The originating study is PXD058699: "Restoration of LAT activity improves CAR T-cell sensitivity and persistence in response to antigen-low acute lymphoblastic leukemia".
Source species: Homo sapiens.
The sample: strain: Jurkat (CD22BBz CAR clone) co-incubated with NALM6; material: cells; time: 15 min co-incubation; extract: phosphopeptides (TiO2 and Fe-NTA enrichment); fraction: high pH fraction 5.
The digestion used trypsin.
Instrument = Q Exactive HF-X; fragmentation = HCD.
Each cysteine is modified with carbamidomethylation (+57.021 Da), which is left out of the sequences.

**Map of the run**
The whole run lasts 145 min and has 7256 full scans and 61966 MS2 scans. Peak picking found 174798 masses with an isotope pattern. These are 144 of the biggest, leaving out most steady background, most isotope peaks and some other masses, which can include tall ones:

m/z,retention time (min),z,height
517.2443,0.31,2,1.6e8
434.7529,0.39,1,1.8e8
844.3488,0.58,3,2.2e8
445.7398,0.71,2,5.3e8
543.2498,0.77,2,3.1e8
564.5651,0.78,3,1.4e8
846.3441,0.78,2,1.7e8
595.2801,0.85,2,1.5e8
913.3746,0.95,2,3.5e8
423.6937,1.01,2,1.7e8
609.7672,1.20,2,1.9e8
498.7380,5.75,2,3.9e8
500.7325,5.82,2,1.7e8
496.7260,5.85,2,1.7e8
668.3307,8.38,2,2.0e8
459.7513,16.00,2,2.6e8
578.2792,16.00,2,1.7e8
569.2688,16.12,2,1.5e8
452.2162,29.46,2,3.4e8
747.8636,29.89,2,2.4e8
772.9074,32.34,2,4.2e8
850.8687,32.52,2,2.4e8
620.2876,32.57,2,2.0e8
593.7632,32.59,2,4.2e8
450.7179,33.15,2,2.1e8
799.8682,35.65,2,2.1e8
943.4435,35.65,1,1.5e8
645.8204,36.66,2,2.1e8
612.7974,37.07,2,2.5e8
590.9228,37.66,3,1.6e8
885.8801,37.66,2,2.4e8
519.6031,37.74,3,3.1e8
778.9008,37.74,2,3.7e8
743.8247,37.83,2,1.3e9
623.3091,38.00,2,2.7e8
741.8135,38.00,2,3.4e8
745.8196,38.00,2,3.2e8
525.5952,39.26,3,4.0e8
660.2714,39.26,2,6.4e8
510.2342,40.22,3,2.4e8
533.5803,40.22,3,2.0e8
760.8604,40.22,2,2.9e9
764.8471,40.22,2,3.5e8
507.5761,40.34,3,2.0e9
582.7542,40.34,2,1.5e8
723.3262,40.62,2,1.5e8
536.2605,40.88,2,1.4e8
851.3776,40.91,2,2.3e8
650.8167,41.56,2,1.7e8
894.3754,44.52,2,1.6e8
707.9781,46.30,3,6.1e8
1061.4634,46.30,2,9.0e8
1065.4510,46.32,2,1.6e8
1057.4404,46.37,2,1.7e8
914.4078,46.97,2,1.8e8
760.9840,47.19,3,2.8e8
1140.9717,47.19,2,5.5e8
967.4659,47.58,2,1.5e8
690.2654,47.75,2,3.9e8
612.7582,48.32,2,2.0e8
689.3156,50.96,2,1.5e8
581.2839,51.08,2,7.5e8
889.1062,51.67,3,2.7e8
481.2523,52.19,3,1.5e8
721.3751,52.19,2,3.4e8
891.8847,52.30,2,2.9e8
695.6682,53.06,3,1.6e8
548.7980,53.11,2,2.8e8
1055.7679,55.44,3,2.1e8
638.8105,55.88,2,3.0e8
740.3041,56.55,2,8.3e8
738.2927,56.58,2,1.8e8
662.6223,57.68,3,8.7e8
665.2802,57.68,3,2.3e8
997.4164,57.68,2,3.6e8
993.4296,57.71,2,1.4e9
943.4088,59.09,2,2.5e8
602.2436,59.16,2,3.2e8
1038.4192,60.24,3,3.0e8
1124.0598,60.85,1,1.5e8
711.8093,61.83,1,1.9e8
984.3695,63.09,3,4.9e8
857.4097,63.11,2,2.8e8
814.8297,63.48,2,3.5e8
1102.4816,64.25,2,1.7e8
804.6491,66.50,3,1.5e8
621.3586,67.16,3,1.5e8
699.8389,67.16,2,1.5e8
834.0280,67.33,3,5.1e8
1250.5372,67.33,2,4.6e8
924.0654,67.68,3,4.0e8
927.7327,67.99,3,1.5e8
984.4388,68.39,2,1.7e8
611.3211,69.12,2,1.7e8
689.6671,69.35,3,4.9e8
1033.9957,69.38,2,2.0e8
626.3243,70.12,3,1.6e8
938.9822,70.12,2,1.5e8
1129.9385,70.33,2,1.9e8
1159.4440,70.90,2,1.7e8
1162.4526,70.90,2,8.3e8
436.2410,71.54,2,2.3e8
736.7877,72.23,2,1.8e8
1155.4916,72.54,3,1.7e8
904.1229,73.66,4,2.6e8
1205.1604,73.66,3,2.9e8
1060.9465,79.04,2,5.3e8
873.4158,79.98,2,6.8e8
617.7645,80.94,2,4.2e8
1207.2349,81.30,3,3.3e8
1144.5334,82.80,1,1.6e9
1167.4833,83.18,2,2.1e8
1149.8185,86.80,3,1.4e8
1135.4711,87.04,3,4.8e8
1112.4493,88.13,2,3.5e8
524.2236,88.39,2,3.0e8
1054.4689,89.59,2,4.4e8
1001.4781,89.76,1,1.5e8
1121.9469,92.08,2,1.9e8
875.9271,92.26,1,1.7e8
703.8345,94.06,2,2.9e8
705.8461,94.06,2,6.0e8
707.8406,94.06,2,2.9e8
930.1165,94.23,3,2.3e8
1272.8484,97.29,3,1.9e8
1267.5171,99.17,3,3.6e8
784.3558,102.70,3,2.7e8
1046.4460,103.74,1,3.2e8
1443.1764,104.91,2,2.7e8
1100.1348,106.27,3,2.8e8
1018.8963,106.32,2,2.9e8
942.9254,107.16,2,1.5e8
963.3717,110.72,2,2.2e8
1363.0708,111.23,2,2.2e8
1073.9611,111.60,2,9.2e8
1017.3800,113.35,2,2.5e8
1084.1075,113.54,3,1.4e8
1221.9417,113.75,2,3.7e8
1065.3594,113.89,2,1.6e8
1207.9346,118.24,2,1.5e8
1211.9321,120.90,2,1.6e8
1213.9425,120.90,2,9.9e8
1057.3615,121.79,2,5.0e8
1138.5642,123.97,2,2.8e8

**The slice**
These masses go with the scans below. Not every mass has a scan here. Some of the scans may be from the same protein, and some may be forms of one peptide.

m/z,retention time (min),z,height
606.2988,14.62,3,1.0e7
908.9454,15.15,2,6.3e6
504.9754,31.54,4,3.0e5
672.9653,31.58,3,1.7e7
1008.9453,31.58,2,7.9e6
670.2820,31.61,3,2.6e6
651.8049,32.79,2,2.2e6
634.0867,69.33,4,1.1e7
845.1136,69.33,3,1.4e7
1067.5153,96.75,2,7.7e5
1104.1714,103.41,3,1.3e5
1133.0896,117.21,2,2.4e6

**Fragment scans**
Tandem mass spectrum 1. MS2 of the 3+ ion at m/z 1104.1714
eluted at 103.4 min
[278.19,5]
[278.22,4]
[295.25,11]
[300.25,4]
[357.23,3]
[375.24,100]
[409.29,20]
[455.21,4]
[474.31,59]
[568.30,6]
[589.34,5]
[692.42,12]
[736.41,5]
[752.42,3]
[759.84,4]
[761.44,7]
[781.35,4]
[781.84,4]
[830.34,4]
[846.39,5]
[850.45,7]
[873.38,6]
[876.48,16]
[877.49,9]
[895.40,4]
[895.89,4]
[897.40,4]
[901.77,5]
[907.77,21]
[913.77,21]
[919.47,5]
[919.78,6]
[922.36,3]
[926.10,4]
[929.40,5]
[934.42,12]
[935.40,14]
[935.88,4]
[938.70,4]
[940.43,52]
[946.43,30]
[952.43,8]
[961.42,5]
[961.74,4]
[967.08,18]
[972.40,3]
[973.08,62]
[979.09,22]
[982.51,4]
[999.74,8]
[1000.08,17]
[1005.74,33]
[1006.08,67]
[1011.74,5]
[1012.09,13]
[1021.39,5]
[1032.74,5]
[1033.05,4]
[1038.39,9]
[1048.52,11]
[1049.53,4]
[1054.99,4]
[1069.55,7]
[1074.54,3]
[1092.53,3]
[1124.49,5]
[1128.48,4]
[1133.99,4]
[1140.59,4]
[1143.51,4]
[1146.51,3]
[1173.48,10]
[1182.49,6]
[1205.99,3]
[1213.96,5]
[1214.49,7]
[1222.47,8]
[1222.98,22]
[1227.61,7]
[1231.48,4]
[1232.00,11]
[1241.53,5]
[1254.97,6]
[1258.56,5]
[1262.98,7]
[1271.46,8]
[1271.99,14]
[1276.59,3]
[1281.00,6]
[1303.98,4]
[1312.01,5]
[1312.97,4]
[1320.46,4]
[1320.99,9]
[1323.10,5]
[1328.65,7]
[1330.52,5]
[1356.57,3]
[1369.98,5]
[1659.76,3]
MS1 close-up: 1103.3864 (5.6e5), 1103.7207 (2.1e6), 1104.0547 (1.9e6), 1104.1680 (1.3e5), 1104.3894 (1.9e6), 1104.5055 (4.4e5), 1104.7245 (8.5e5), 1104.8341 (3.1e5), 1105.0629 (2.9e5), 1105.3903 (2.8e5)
Shortlist:
* LPELDPR(+6)GS(ph)DEENLDSETSASTESLLEER(+6) - 65%
* LPELDPR(+6)GSDEENLDS(ph)ETSASTESLLEER(+6) - 15%
* anything else - 20%
Protein: Unconventional myosin-IXb (MYO9B, Q13459), if the peptide is right
What each peak is for the leading candidate: y6 752.42, y8 982.51, y9 1069.55, y10 1140.59, y11 1227.61, y12 1328.65, y15 1659.76, b5 568.30, y24-H3PO4²⁺ 1323.10

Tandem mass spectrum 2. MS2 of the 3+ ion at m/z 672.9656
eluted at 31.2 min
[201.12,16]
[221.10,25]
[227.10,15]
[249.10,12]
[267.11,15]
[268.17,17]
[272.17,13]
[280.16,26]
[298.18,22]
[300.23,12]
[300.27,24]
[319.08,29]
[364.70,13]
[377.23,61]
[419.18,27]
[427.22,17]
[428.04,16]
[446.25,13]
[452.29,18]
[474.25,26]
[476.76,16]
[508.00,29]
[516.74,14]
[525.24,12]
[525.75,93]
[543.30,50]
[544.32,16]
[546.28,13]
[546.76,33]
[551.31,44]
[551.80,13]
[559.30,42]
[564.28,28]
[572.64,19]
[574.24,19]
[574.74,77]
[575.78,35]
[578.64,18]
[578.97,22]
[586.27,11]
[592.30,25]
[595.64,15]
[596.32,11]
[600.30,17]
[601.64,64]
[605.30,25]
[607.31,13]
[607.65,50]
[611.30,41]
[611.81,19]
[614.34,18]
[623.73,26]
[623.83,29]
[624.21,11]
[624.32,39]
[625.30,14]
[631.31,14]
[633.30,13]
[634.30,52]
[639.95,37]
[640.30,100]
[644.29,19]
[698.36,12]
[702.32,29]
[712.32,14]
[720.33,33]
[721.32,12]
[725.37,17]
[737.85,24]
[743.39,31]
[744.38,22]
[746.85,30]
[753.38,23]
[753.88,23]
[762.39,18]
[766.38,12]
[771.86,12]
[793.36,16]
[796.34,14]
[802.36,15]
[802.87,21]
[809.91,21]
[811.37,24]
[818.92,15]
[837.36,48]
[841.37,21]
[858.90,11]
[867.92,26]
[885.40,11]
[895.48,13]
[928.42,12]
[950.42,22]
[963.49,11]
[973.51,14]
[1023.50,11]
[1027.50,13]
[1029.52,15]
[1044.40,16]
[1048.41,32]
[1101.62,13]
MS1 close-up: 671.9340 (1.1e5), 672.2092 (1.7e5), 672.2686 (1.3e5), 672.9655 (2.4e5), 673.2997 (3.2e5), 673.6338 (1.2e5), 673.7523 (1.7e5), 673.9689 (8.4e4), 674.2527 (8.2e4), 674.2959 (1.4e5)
Shortlist:
* SPLEHSS(ph)PEK(+4)EAPS(ph)PEK(+4) - 70%
* SPLEHS(ph)SPEK(+4)EAPS(ph)PEK(+4) - 25%
Protein: Unconventional myosin-IXb (MYO9B, Q13459)
What each peak is for the leading candidate: y3 377.23, y6 712.32, y7 841.37, y10²⁺ 600.30, b3 298.18, b4 427.22, b5 564.28, b9 1044.40, y4-H3PO4 446.25, y5-H3PO4 543.30, y6-H3PO4 614.34, y7-H3PO4 743.39, y10-H3PO4 1101.62, y10-H3PO4²⁺ 551.31, y13-H3PO4²⁺ 746.85, y14-H3PO4²⁺ 811.37, y15-H3PO4²⁺ 867.92, b3-H2O 280.16, b6-H2O 633.30, b7-H3PO4 720.33, b11-H2O²⁺ 644.29, b14-H3PO4²⁺ 771.86, prec-H3PO4³⁺ 640.30, int(PEK(+4)EA) 559.30

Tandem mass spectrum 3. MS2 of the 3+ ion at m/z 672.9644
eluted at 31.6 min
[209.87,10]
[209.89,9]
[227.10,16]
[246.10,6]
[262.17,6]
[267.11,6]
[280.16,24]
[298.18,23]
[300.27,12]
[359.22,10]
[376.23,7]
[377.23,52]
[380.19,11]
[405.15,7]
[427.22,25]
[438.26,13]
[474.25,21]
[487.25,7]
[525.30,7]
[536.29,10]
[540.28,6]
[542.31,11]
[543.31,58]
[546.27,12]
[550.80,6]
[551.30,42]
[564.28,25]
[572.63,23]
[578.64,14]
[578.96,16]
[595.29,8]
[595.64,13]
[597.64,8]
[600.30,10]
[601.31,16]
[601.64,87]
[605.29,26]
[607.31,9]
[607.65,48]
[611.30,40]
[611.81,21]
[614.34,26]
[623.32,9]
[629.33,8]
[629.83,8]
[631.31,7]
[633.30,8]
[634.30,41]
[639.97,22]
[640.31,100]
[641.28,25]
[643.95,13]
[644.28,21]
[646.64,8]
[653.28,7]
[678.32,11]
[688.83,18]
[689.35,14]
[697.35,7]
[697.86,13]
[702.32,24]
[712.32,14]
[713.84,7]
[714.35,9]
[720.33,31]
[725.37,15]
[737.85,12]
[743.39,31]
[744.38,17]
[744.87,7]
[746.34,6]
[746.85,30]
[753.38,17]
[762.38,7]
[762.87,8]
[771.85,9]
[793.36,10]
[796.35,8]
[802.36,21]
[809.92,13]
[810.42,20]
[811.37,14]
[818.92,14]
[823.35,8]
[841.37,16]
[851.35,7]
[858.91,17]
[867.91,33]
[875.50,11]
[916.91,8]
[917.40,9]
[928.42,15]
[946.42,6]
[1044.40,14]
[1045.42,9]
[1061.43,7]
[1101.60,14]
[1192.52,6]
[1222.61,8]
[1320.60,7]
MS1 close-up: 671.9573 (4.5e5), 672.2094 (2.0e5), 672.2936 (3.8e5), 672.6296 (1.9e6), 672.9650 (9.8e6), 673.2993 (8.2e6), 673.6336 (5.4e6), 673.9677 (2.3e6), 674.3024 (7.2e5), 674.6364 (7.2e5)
Shortlist:
* SPLEHSS(ph)PEK(+4)EAPS(ph)PEK(+4) - 75%
* SPLEHS(ph)SPEK(+4)EAPS(ph)PEK(+4) - 25%
Protein: Unconventional myosin-IXb (MYO9B, Q13459)
What each peak is for the leading candidate: y3 377.23, y5 641.28, y6 712.32, y7 841.37, y8²⁺ 487.25, y10²⁺ 600.30, y15²⁺ 916.91, y16³⁺ 643.95, b3 298.18, b4 427.22, b5 564.28, b9 1044.40, b11²⁺ 653.28, y2-H2O 262.17, y3-H2O 359.22, y5-H3PO4 543.31, y6-H3PO4 614.34, y7-H3PO4 743.39, y7-H2O 823.35, y8-H3PO4 875.50, y8-H3PO4²⁺ 438.26, y10-H3PO4 1101.60, y10-H3PO4²⁺ 551.30, y12-H3PO4²⁺ 678.32, y13-H3PO4²⁺ 746.85, y14-H3PO4²⁺ 811.37, y14-H2O²⁺ 851.35, y15-H3PO4²⁺ 867.91, b3-H2O 280.16, b5-H2O 546.27, b6-H2O 633.30, b7-H3PO4 720.33, b9-H3PO4 946.42, b11-H2O²⁺ 644.28, b14-H3PO4²⁺ 771.85, a5 536.29, prec-H3PO4³⁺ 640.31, int(PE) 227.10, int(EH) 267.11, int(LEH) 380.19

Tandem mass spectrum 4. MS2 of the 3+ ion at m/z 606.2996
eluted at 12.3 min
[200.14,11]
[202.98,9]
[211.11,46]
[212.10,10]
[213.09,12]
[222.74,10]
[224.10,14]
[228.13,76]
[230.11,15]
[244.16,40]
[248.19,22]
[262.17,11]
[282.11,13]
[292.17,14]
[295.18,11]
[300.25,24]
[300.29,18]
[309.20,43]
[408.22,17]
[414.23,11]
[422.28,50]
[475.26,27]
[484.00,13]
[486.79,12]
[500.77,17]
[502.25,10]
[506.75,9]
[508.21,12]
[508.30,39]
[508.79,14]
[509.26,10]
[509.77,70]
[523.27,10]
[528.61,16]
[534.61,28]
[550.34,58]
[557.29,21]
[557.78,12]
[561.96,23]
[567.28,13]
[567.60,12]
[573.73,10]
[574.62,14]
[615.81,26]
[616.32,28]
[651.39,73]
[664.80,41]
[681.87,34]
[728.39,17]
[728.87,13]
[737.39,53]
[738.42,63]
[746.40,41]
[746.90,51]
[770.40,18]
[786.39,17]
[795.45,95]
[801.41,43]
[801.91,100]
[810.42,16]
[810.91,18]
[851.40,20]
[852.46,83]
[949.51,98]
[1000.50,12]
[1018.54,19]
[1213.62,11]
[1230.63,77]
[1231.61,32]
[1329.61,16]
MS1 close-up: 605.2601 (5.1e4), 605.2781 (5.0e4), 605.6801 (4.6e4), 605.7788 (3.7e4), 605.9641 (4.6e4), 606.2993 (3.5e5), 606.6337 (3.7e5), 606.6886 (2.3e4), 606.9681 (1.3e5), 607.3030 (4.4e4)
Shortlist:
* VQEK(+4)PDS(ph)PGGSTQIQR(+6) - 99%
Protein: Unconventional myosin-IXb (MYO9B, Q13459)
What each peak is: y2 309.20, y3 422.28, y4 550.34, y5 651.39, y6 738.42, y7 795.45, y8 852.46, y9 949.51, y9²⁺ 475.26, y12²⁺ 664.80, b2 228.13, y2-NH3 292.17, y10-H3PO4 1018.54, y10-H3PO4²⁺ 509.77, y11-H3PO4²⁺ 567.28, y12-H3PO4 1230.63, y12-H3PO4²⁺ 615.81, y13-H3PO4²⁺ 681.87, y14-H3PO4²⁺ 746.40, y14-H2O²⁺ 786.39, y15-H3PO4²⁺ 810.42, b2-NH3 211.11, b7-H3PO4 770.40, a2 200.14, int(PGG) 212.10, int(PD) 213.09, int(TQ) 230.11, int(EK(+4)-H2O) 244.16, int(EK(+4)) 262.17, y12-H3PO4²⁺ M+1 616.32, y14-H3PO4²⁺ M+1 746.90

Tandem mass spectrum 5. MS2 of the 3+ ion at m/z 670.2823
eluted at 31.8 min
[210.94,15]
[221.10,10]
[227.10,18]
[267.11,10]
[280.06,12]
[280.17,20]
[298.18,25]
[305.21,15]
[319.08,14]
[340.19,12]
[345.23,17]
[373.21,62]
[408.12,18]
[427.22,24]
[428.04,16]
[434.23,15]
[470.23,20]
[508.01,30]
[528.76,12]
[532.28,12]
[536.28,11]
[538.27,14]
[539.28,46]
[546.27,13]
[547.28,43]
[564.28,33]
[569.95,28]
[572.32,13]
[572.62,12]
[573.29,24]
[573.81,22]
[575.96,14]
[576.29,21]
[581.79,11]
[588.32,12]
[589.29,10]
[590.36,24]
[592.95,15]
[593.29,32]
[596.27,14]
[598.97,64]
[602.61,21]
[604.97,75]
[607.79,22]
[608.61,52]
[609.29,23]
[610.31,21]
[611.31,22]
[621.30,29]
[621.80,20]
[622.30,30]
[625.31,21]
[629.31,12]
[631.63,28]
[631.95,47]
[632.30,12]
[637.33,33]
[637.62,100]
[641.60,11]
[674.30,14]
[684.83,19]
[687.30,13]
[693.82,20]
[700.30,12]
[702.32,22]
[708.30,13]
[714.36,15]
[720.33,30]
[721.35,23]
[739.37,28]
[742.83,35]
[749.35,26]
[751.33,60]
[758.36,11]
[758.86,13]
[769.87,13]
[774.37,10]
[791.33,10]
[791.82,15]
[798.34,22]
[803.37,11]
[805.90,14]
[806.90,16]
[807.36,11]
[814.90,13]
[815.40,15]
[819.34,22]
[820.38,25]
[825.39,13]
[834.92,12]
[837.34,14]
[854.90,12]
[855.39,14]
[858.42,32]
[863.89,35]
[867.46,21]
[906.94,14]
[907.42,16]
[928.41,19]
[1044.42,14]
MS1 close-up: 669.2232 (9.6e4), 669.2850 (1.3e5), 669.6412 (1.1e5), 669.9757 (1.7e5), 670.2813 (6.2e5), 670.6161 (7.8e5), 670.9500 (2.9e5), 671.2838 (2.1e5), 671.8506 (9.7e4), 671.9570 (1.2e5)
Shortlist:
* SPLEHSS(ph)PEKEAPS(ph)PEK - 70%
* SPLEHS(ph)SPEKEAPS(ph)PEK - 30%
Protein: Unconventional myosin-IXb (MYO9B, Q13459)
What each peak is for the leading candidate: y3 373.21, y6 708.30, y7 837.34, y10²⁺ 596.27, y13²⁺ 791.82, b3 298.18, b4 427.22, b5 564.28, b9 1044.42, y5-H3PO4 539.28, y6-H3PO4 610.31, y7-H3PO4 739.37, y7-H2O 819.34, y8-H3PO4 867.46, y8-H3PO4²⁺ 434.23, y10-H3PO4²⁺ 547.28, y12-H3PO4²⁺ 674.30, y13-H3PO4²⁺ 742.83, y14-H3PO4²⁺ 807.36, y15-H3PO4²⁺ 863.89, b3-H2O 280.17, b5-H2O 546.27, b7-H3PO4 720.33, a5 536.28, prec-H3PO4³⁺ 637.62, int(PLE) 340.19

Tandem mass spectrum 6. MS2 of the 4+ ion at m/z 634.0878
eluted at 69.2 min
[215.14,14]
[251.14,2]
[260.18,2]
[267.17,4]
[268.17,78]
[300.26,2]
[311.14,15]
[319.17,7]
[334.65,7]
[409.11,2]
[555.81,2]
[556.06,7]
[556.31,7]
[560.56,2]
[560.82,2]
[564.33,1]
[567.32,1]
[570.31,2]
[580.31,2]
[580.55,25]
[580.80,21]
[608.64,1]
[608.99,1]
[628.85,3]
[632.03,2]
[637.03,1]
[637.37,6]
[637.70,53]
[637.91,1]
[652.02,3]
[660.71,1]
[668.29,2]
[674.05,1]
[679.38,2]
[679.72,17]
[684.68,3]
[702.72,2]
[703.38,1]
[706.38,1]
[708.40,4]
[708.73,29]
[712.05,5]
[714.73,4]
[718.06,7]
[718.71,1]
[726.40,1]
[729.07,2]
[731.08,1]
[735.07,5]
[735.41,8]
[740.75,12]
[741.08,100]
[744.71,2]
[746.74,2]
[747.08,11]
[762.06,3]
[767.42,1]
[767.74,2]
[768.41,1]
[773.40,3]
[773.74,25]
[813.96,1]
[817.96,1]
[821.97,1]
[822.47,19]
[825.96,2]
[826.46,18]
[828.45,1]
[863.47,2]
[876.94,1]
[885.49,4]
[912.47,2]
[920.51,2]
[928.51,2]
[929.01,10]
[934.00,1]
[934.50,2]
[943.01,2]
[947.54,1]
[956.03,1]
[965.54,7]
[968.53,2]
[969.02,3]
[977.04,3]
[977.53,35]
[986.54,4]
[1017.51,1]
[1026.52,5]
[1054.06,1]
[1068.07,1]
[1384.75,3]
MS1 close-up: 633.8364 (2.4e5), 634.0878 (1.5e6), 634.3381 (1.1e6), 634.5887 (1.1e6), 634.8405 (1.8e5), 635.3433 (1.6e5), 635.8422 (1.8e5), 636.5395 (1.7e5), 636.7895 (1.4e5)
Shortlist:
* TLPSGS(ph)PR(+6)PGQLER(+6)PTSLALDSR(+6) - 65%
* TLPS(ph)GSPR(+6)PGQLER(+6)PTSLALDSR(+6) - 20%
* anything else - 15%
Protein: Unconventional myosin-IXb (MYO9B, Q13459)
What each peak is for the leading candidate: y2 268.17, y5 567.32, y9 965.54, y10²⁺ 564.33, y11²⁺ 628.85, y15²⁺ 826.46, y17³⁺ 637.70, y21³⁺ 773.74, y21⁴⁺ 580.55, b2 215.14, y2-NH3 251.14, y15-NH3²⁺ 817.96, int(PSGS(ph)) 409.11, int(PSGS(ph)PR(+6)) 668.29, y21⁴⁺ M+1 580.80

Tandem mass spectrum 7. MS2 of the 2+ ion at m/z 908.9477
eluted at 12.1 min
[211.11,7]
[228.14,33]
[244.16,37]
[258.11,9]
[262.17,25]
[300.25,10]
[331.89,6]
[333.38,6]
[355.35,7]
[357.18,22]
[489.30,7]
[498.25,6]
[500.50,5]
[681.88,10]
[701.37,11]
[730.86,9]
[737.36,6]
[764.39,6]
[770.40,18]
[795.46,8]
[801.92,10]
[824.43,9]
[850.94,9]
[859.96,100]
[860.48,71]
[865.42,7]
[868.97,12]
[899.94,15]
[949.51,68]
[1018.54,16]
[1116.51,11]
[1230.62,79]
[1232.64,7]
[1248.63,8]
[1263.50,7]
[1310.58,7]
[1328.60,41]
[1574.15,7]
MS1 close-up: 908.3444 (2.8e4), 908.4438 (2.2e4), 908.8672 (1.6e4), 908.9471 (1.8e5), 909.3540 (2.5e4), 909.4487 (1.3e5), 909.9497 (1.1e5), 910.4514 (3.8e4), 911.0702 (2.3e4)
Shortlist:
* VQEK(+4)PDS(ph)PGGSTQIQR(+6) - 90%
Protein: Unconventional myosin-IXb (MYO9B, Q13459)
What each peak is: y9 949.51, y10 1116.51, y12 1328.60, y13²⁺ 730.86, b2 228.14, b3 357.18, b4 489.30, b6 701.37, y10-H3PO4 1018.54, y12-H3PO4 1230.62, y12-H2O 1310.58, y13-H3PO4²⁺ 681.88, b2-NH3 211.11, b7-H3PO4 770.40, prec-H3PO4²⁺ 859.96, prec-H2O²⁺ 899.94, int(EK(+4)-H2O) 244.16, int(QE) 258.11, int(EK(+4)) 262.17

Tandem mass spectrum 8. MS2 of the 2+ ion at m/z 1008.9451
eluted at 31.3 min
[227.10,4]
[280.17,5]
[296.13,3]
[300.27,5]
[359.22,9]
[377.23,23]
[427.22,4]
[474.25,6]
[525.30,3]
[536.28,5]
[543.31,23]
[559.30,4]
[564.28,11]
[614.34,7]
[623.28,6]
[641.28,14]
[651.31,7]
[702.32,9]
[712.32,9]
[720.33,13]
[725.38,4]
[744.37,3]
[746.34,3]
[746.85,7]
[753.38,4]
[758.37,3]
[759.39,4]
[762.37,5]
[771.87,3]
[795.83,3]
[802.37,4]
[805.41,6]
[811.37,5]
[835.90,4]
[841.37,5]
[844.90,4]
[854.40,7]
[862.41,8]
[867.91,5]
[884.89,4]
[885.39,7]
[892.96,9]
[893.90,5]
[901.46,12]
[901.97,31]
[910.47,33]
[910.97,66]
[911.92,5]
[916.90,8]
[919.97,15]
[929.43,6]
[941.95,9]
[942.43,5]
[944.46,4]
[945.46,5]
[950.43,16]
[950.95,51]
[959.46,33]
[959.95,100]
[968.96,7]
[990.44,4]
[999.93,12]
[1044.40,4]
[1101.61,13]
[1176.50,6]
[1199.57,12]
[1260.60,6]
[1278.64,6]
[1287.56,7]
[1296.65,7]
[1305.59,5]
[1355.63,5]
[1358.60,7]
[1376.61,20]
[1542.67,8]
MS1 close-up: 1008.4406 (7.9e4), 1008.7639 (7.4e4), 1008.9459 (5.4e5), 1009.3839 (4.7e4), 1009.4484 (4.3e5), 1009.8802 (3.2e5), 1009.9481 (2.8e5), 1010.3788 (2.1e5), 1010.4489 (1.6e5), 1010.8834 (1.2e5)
Shortlist:
* SPLEHSS(ph)PEK(+4)EAPS(ph)PEK(+4) - 95%
Protein: Unconventional myosin-IXb (MYO9B, Q13459)
What each peak is: y3 377.23, y5 641.28, y6 712.32, y7 841.37, y10 1199.57, y13²⁺ 795.83, y15²⁺ 916.90, b4 427.22, b5 564.28, b6 651.31, b9 1044.40, b10 1176.50, b11 1305.59, b12 1376.61, y3-H2O 359.22, y5-H3PO4 543.31, y5-H2O 623.28, y6-H3PO4 614.34, y10-H3PO4 1101.61, y12-H3PO4 1355.63, y13-H3PO4²⁺ 746.85, y14-H3PO4²⁺ 811.37, y15-H3PO4²⁺ 867.91, b3-H2O 280.17, b7-H3PO4 720.33, b11-H2O 1287.56, b12-H3PO4 1278.64, b12-H2O 1358.60, b14-H3PO4 1542.67, b16-H3PO4²⁺ 884.89, a5 536.28, prec-H3PO4²⁺ 959.95, prec-H2O²⁺ 999.93, int(PE) 227.10, int(PEK(+4)EA) 559.30

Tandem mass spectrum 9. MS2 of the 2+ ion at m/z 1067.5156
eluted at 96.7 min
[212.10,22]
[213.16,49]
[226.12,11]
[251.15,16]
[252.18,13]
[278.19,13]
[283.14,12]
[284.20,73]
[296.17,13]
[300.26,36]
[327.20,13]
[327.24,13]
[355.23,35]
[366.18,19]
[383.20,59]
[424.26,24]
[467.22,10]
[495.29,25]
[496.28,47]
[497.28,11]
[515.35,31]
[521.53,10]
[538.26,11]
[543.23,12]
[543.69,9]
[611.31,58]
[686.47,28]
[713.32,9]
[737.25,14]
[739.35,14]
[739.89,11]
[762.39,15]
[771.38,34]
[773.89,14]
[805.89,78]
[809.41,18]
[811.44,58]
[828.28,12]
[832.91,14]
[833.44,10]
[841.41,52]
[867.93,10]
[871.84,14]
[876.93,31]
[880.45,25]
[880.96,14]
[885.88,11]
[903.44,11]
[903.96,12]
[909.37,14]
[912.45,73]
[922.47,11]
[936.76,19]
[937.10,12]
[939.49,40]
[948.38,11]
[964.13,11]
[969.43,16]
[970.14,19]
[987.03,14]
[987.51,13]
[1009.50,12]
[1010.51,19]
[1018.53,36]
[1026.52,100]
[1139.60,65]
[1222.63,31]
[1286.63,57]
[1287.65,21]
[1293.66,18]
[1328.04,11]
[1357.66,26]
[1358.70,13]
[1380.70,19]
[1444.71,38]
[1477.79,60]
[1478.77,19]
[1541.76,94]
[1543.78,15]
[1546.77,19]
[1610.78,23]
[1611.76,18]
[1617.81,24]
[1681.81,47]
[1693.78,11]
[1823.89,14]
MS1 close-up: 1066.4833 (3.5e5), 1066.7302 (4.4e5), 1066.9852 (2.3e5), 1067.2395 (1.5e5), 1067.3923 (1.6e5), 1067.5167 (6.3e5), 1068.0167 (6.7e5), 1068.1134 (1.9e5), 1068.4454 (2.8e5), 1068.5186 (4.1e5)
Shortlist:
* LVAAAS(ph)PSAM(ox)LSQSLDLSDR(+6) - 99%
Protein: Unconventional myosin-IXb (MYO9B, Q13459)
What each peak is: y2 296.17, y3 383.20, y4 496.28, y5 611.31, y7 811.44, y8 939.49, y9 1026.52, y10 1139.60, y11 1286.63, y12 1357.66, y13 1444.71, y14 1541.76, y14²⁺ 771.38, b2 213.16, b3 284.20, b4 355.23, y3-NH3 366.18, y8-NH3 922.47, y9-NH3 1009.50, y13-CH4SO 1380.70, y14-H2O²⁺ 762.39, y15-H3PO4 1610.78, y15-H3PO4²⁺ 805.89, y16-H3PO4 1681.81, y16-H3PO4²⁺ 841.41, y17-H3PO4²⁺ 876.93, y18-H3PO4 1823.89, y18-H3PO4²⁺ 912.45, b6-H3PO4 495.29, a4 327.24, prec-H3PO4²⁺ 1018.53

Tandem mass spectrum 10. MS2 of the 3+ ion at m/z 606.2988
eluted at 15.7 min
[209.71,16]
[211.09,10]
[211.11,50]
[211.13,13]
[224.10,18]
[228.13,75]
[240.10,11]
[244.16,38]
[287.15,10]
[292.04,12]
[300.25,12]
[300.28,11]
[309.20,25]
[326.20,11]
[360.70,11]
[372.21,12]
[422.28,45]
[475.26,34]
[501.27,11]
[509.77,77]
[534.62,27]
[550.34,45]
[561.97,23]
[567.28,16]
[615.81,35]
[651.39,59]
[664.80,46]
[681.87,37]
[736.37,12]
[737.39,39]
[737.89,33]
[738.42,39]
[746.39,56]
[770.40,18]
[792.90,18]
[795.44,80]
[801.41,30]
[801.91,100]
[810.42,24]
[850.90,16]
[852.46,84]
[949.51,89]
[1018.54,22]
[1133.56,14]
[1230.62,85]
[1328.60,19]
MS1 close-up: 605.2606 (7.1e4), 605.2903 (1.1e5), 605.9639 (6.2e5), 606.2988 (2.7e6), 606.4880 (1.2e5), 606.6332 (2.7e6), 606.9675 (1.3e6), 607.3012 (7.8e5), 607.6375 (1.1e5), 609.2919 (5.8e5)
The same precursor as scan 4, but 3 min later. The peaks in common include that scan's y4, y5, y6, y7, y8, y9, y9²⁺ and y12²⁺.
Shortlist:
* VQEK(+4)PDS(ph)PGGSTQIQR(+6) - 99%
Protein: Unconventional myosin-IXb (MYO9B, Q13459)
What each peak is: y2 309.20, y3 422.28, y4 550.34, y5 651.39, y5²⁺ 326.20, y6 738.42, y7 795.44, y8 852.46, y9 949.51, y9²⁺ 475.26, y12 1328.60, y12²⁺ 664.80, b2 228.13, y6-H2O²⁺ 360.70, y10-H3PO4 1018.54, y10-H3PO4²⁺ 509.77, y11-H3PO4 1133.56, y12-H3PO4 1230.62, y12-H3PO4²⁺ 615.81, y13-H3PO4²⁺ 681.87, y14-H3PO4²⁺ 746.39, y15-H3PO4²⁺ 810.42, y15-NH3²⁺ 850.90, b2-NH3 211.11, b7-H3PO4 770.40

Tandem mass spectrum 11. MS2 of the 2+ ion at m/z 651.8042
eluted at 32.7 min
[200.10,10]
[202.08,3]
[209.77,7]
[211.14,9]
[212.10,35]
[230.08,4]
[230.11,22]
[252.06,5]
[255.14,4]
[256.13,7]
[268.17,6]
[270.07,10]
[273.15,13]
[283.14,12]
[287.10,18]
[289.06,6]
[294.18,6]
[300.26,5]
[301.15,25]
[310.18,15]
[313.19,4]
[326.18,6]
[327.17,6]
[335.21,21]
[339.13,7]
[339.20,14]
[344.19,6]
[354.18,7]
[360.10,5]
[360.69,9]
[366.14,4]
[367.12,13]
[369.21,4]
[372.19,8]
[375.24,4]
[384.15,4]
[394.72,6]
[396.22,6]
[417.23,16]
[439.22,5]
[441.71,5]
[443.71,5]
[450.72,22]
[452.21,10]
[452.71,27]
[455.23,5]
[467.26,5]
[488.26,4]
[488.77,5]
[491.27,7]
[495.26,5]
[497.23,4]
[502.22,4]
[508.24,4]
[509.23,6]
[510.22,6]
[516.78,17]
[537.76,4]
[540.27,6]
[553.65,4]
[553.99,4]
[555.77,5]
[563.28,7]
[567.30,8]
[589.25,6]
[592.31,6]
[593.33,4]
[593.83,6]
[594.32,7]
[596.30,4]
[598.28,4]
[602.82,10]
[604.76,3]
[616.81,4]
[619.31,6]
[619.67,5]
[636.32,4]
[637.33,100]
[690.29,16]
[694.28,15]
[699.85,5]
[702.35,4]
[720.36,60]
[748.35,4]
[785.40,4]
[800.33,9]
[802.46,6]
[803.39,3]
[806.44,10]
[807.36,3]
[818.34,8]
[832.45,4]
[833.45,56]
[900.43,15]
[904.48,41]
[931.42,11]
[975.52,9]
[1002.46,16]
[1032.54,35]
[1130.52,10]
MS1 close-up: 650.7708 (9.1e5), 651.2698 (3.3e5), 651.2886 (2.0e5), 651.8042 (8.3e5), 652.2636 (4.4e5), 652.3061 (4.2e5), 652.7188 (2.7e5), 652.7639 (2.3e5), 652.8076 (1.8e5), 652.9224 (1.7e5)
Shortlist:
* ATGAALT(ph)PTEER(+6) - 99%
Protein: Unconventional myosin-IXb (MYO9B, Q13459)
What each peak is: y2 310.18, y3 439.22, y4 540.27, y5 637.33, y6 818.34, y7 931.42, y8 1002.46, y10 1130.52, b3 230.11, b4 301.15, b5 372.19, y5-H2O 619.31, y6-H3PO4 720.36, y6-H2O 800.33, y6-H3PO4²⁺ 360.69, y7-H3PO4 833.45, y7-H3PO4²⁺ 417.23, y8-H3PO4 904.48, y9-H3PO4 975.52, y9-H3PO4²⁺ 488.26, y10-H3PO4 1032.54, y10-H3PO4²⁺ 516.78, y11-H3PO4²⁺ 567.30, b3-H2O 212.10, b4-H2O 283.14, b5-H2O 354.18, b6-H2O 467.26, a4 273.15, a5 344.19, prec-H3PO4²⁺ 602.82, int(GAA) 200.10, int(ALT(ph)) 366.14, y9-H3PO4²⁺ M+1 488.77

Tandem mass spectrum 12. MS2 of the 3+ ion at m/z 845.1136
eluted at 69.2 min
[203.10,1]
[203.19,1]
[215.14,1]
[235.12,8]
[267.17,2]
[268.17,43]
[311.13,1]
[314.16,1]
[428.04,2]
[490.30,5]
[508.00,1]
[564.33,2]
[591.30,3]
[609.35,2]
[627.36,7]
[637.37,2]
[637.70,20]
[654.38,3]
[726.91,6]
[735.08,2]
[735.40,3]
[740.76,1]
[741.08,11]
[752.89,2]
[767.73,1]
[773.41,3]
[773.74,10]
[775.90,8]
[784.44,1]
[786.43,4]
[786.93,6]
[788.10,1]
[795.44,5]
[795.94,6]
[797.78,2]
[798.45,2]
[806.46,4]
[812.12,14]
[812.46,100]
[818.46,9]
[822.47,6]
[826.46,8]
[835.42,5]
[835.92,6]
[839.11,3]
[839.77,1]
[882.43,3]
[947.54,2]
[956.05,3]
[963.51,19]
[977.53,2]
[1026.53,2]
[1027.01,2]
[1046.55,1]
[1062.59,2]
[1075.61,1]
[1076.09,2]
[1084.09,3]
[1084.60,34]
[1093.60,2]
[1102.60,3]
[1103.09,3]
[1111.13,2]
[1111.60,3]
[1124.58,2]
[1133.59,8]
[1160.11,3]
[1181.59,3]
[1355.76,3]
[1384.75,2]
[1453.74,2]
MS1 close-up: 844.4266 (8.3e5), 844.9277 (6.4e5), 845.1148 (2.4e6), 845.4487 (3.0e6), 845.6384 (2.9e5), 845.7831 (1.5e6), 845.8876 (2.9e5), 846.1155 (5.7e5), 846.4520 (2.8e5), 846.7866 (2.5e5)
Shortlist:
* TLPSGS(ph)PR(+6)PGQLER(+6)PTSLALDSR(+6) - 55%
* TLPS(ph)GSPR(+6)PGQLER(+6)PTSLALDSR(+6) - 20%
* anything else - 25%
Protein: Unconventional myosin-IXb (MYO9B, Q13459), if the peptide is right
What each peak is for the leading candidate: y2 268.17, y10²⁺ 564.33, y15²⁺ 826.46, y17²⁺ 956.05, y21²⁺ 1160.11, y21³⁺ 773.74, b2 215.14, b8 882.43, b20²⁺ 1076.09, b21²⁺ 1133.59, y9-H2O 947.54, y20-H3PO4²⁺ 1062.59, y21-H3PO4²⁺ 1111.13, b8-H3PO4 784.44, b14-H2O²⁺ 775.90, b21-H3PO4²⁺ 1084.60, b21-H2O²⁺ 1124.58, prec-H3PO4³⁺ 812.46, prec-H2O³⁺ 839.11

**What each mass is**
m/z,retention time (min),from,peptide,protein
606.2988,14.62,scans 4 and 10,VQEK(+4)PDS(ph)PGGSTQIQR(+6),MYO9B
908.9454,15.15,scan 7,VQEK(+4)PDS(ph)PGGSTQIQR(+6),MYO9B
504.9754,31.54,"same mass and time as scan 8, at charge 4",SPLEHSS(ph)PEK(+4)EAPS(ph)PEK(+4),MYO9B
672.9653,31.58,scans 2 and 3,SPLEHSS(ph)PEK(+4)EAPS(ph)PEK(+4) (site uncertain),MYO9B
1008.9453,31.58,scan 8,SPLEHSS(ph)PEK(+4)EAPS(ph)PEK(+4),MYO9B
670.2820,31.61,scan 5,SPLEHSS(ph)PEKEAPS(ph)PEK (site uncertain),MYO9B
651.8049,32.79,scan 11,ATGAALT(ph)PTEER(+6),MYO9B
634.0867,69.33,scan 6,TLPSGS(ph)PR(+6)PGQLER(+6)PTSLALDSR(+6) (site uncertain),MYO9B
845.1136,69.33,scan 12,TLPSGS(ph)PR(+6)PGQLER(+6)PTSLALDSR(+6) (uncertain),"MYO9B, if the peptide is right"
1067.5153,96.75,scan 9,LVAAAS(ph)PSAM(ox)LSQSLDLSDR(+6),MYO9B
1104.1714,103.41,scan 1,LPELDPR(+6)GS(ph)DEENLDSETSASTESLLEER(+6) (uncertain),"MYO9B, if the peptide is right"
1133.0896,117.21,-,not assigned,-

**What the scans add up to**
- Scans 2, 3, 4, 5, 6, 7, 8, 9, 10 and 11: 5 peptides of Unconventional myosin-IXb (MYO9B, Q13459). These scans cover residues 1109-1125, 1237-1259, 1284-1299, 1318-1337 and 1340-1351 of its 2157 residues. Scans 1 and 12 may belong here too.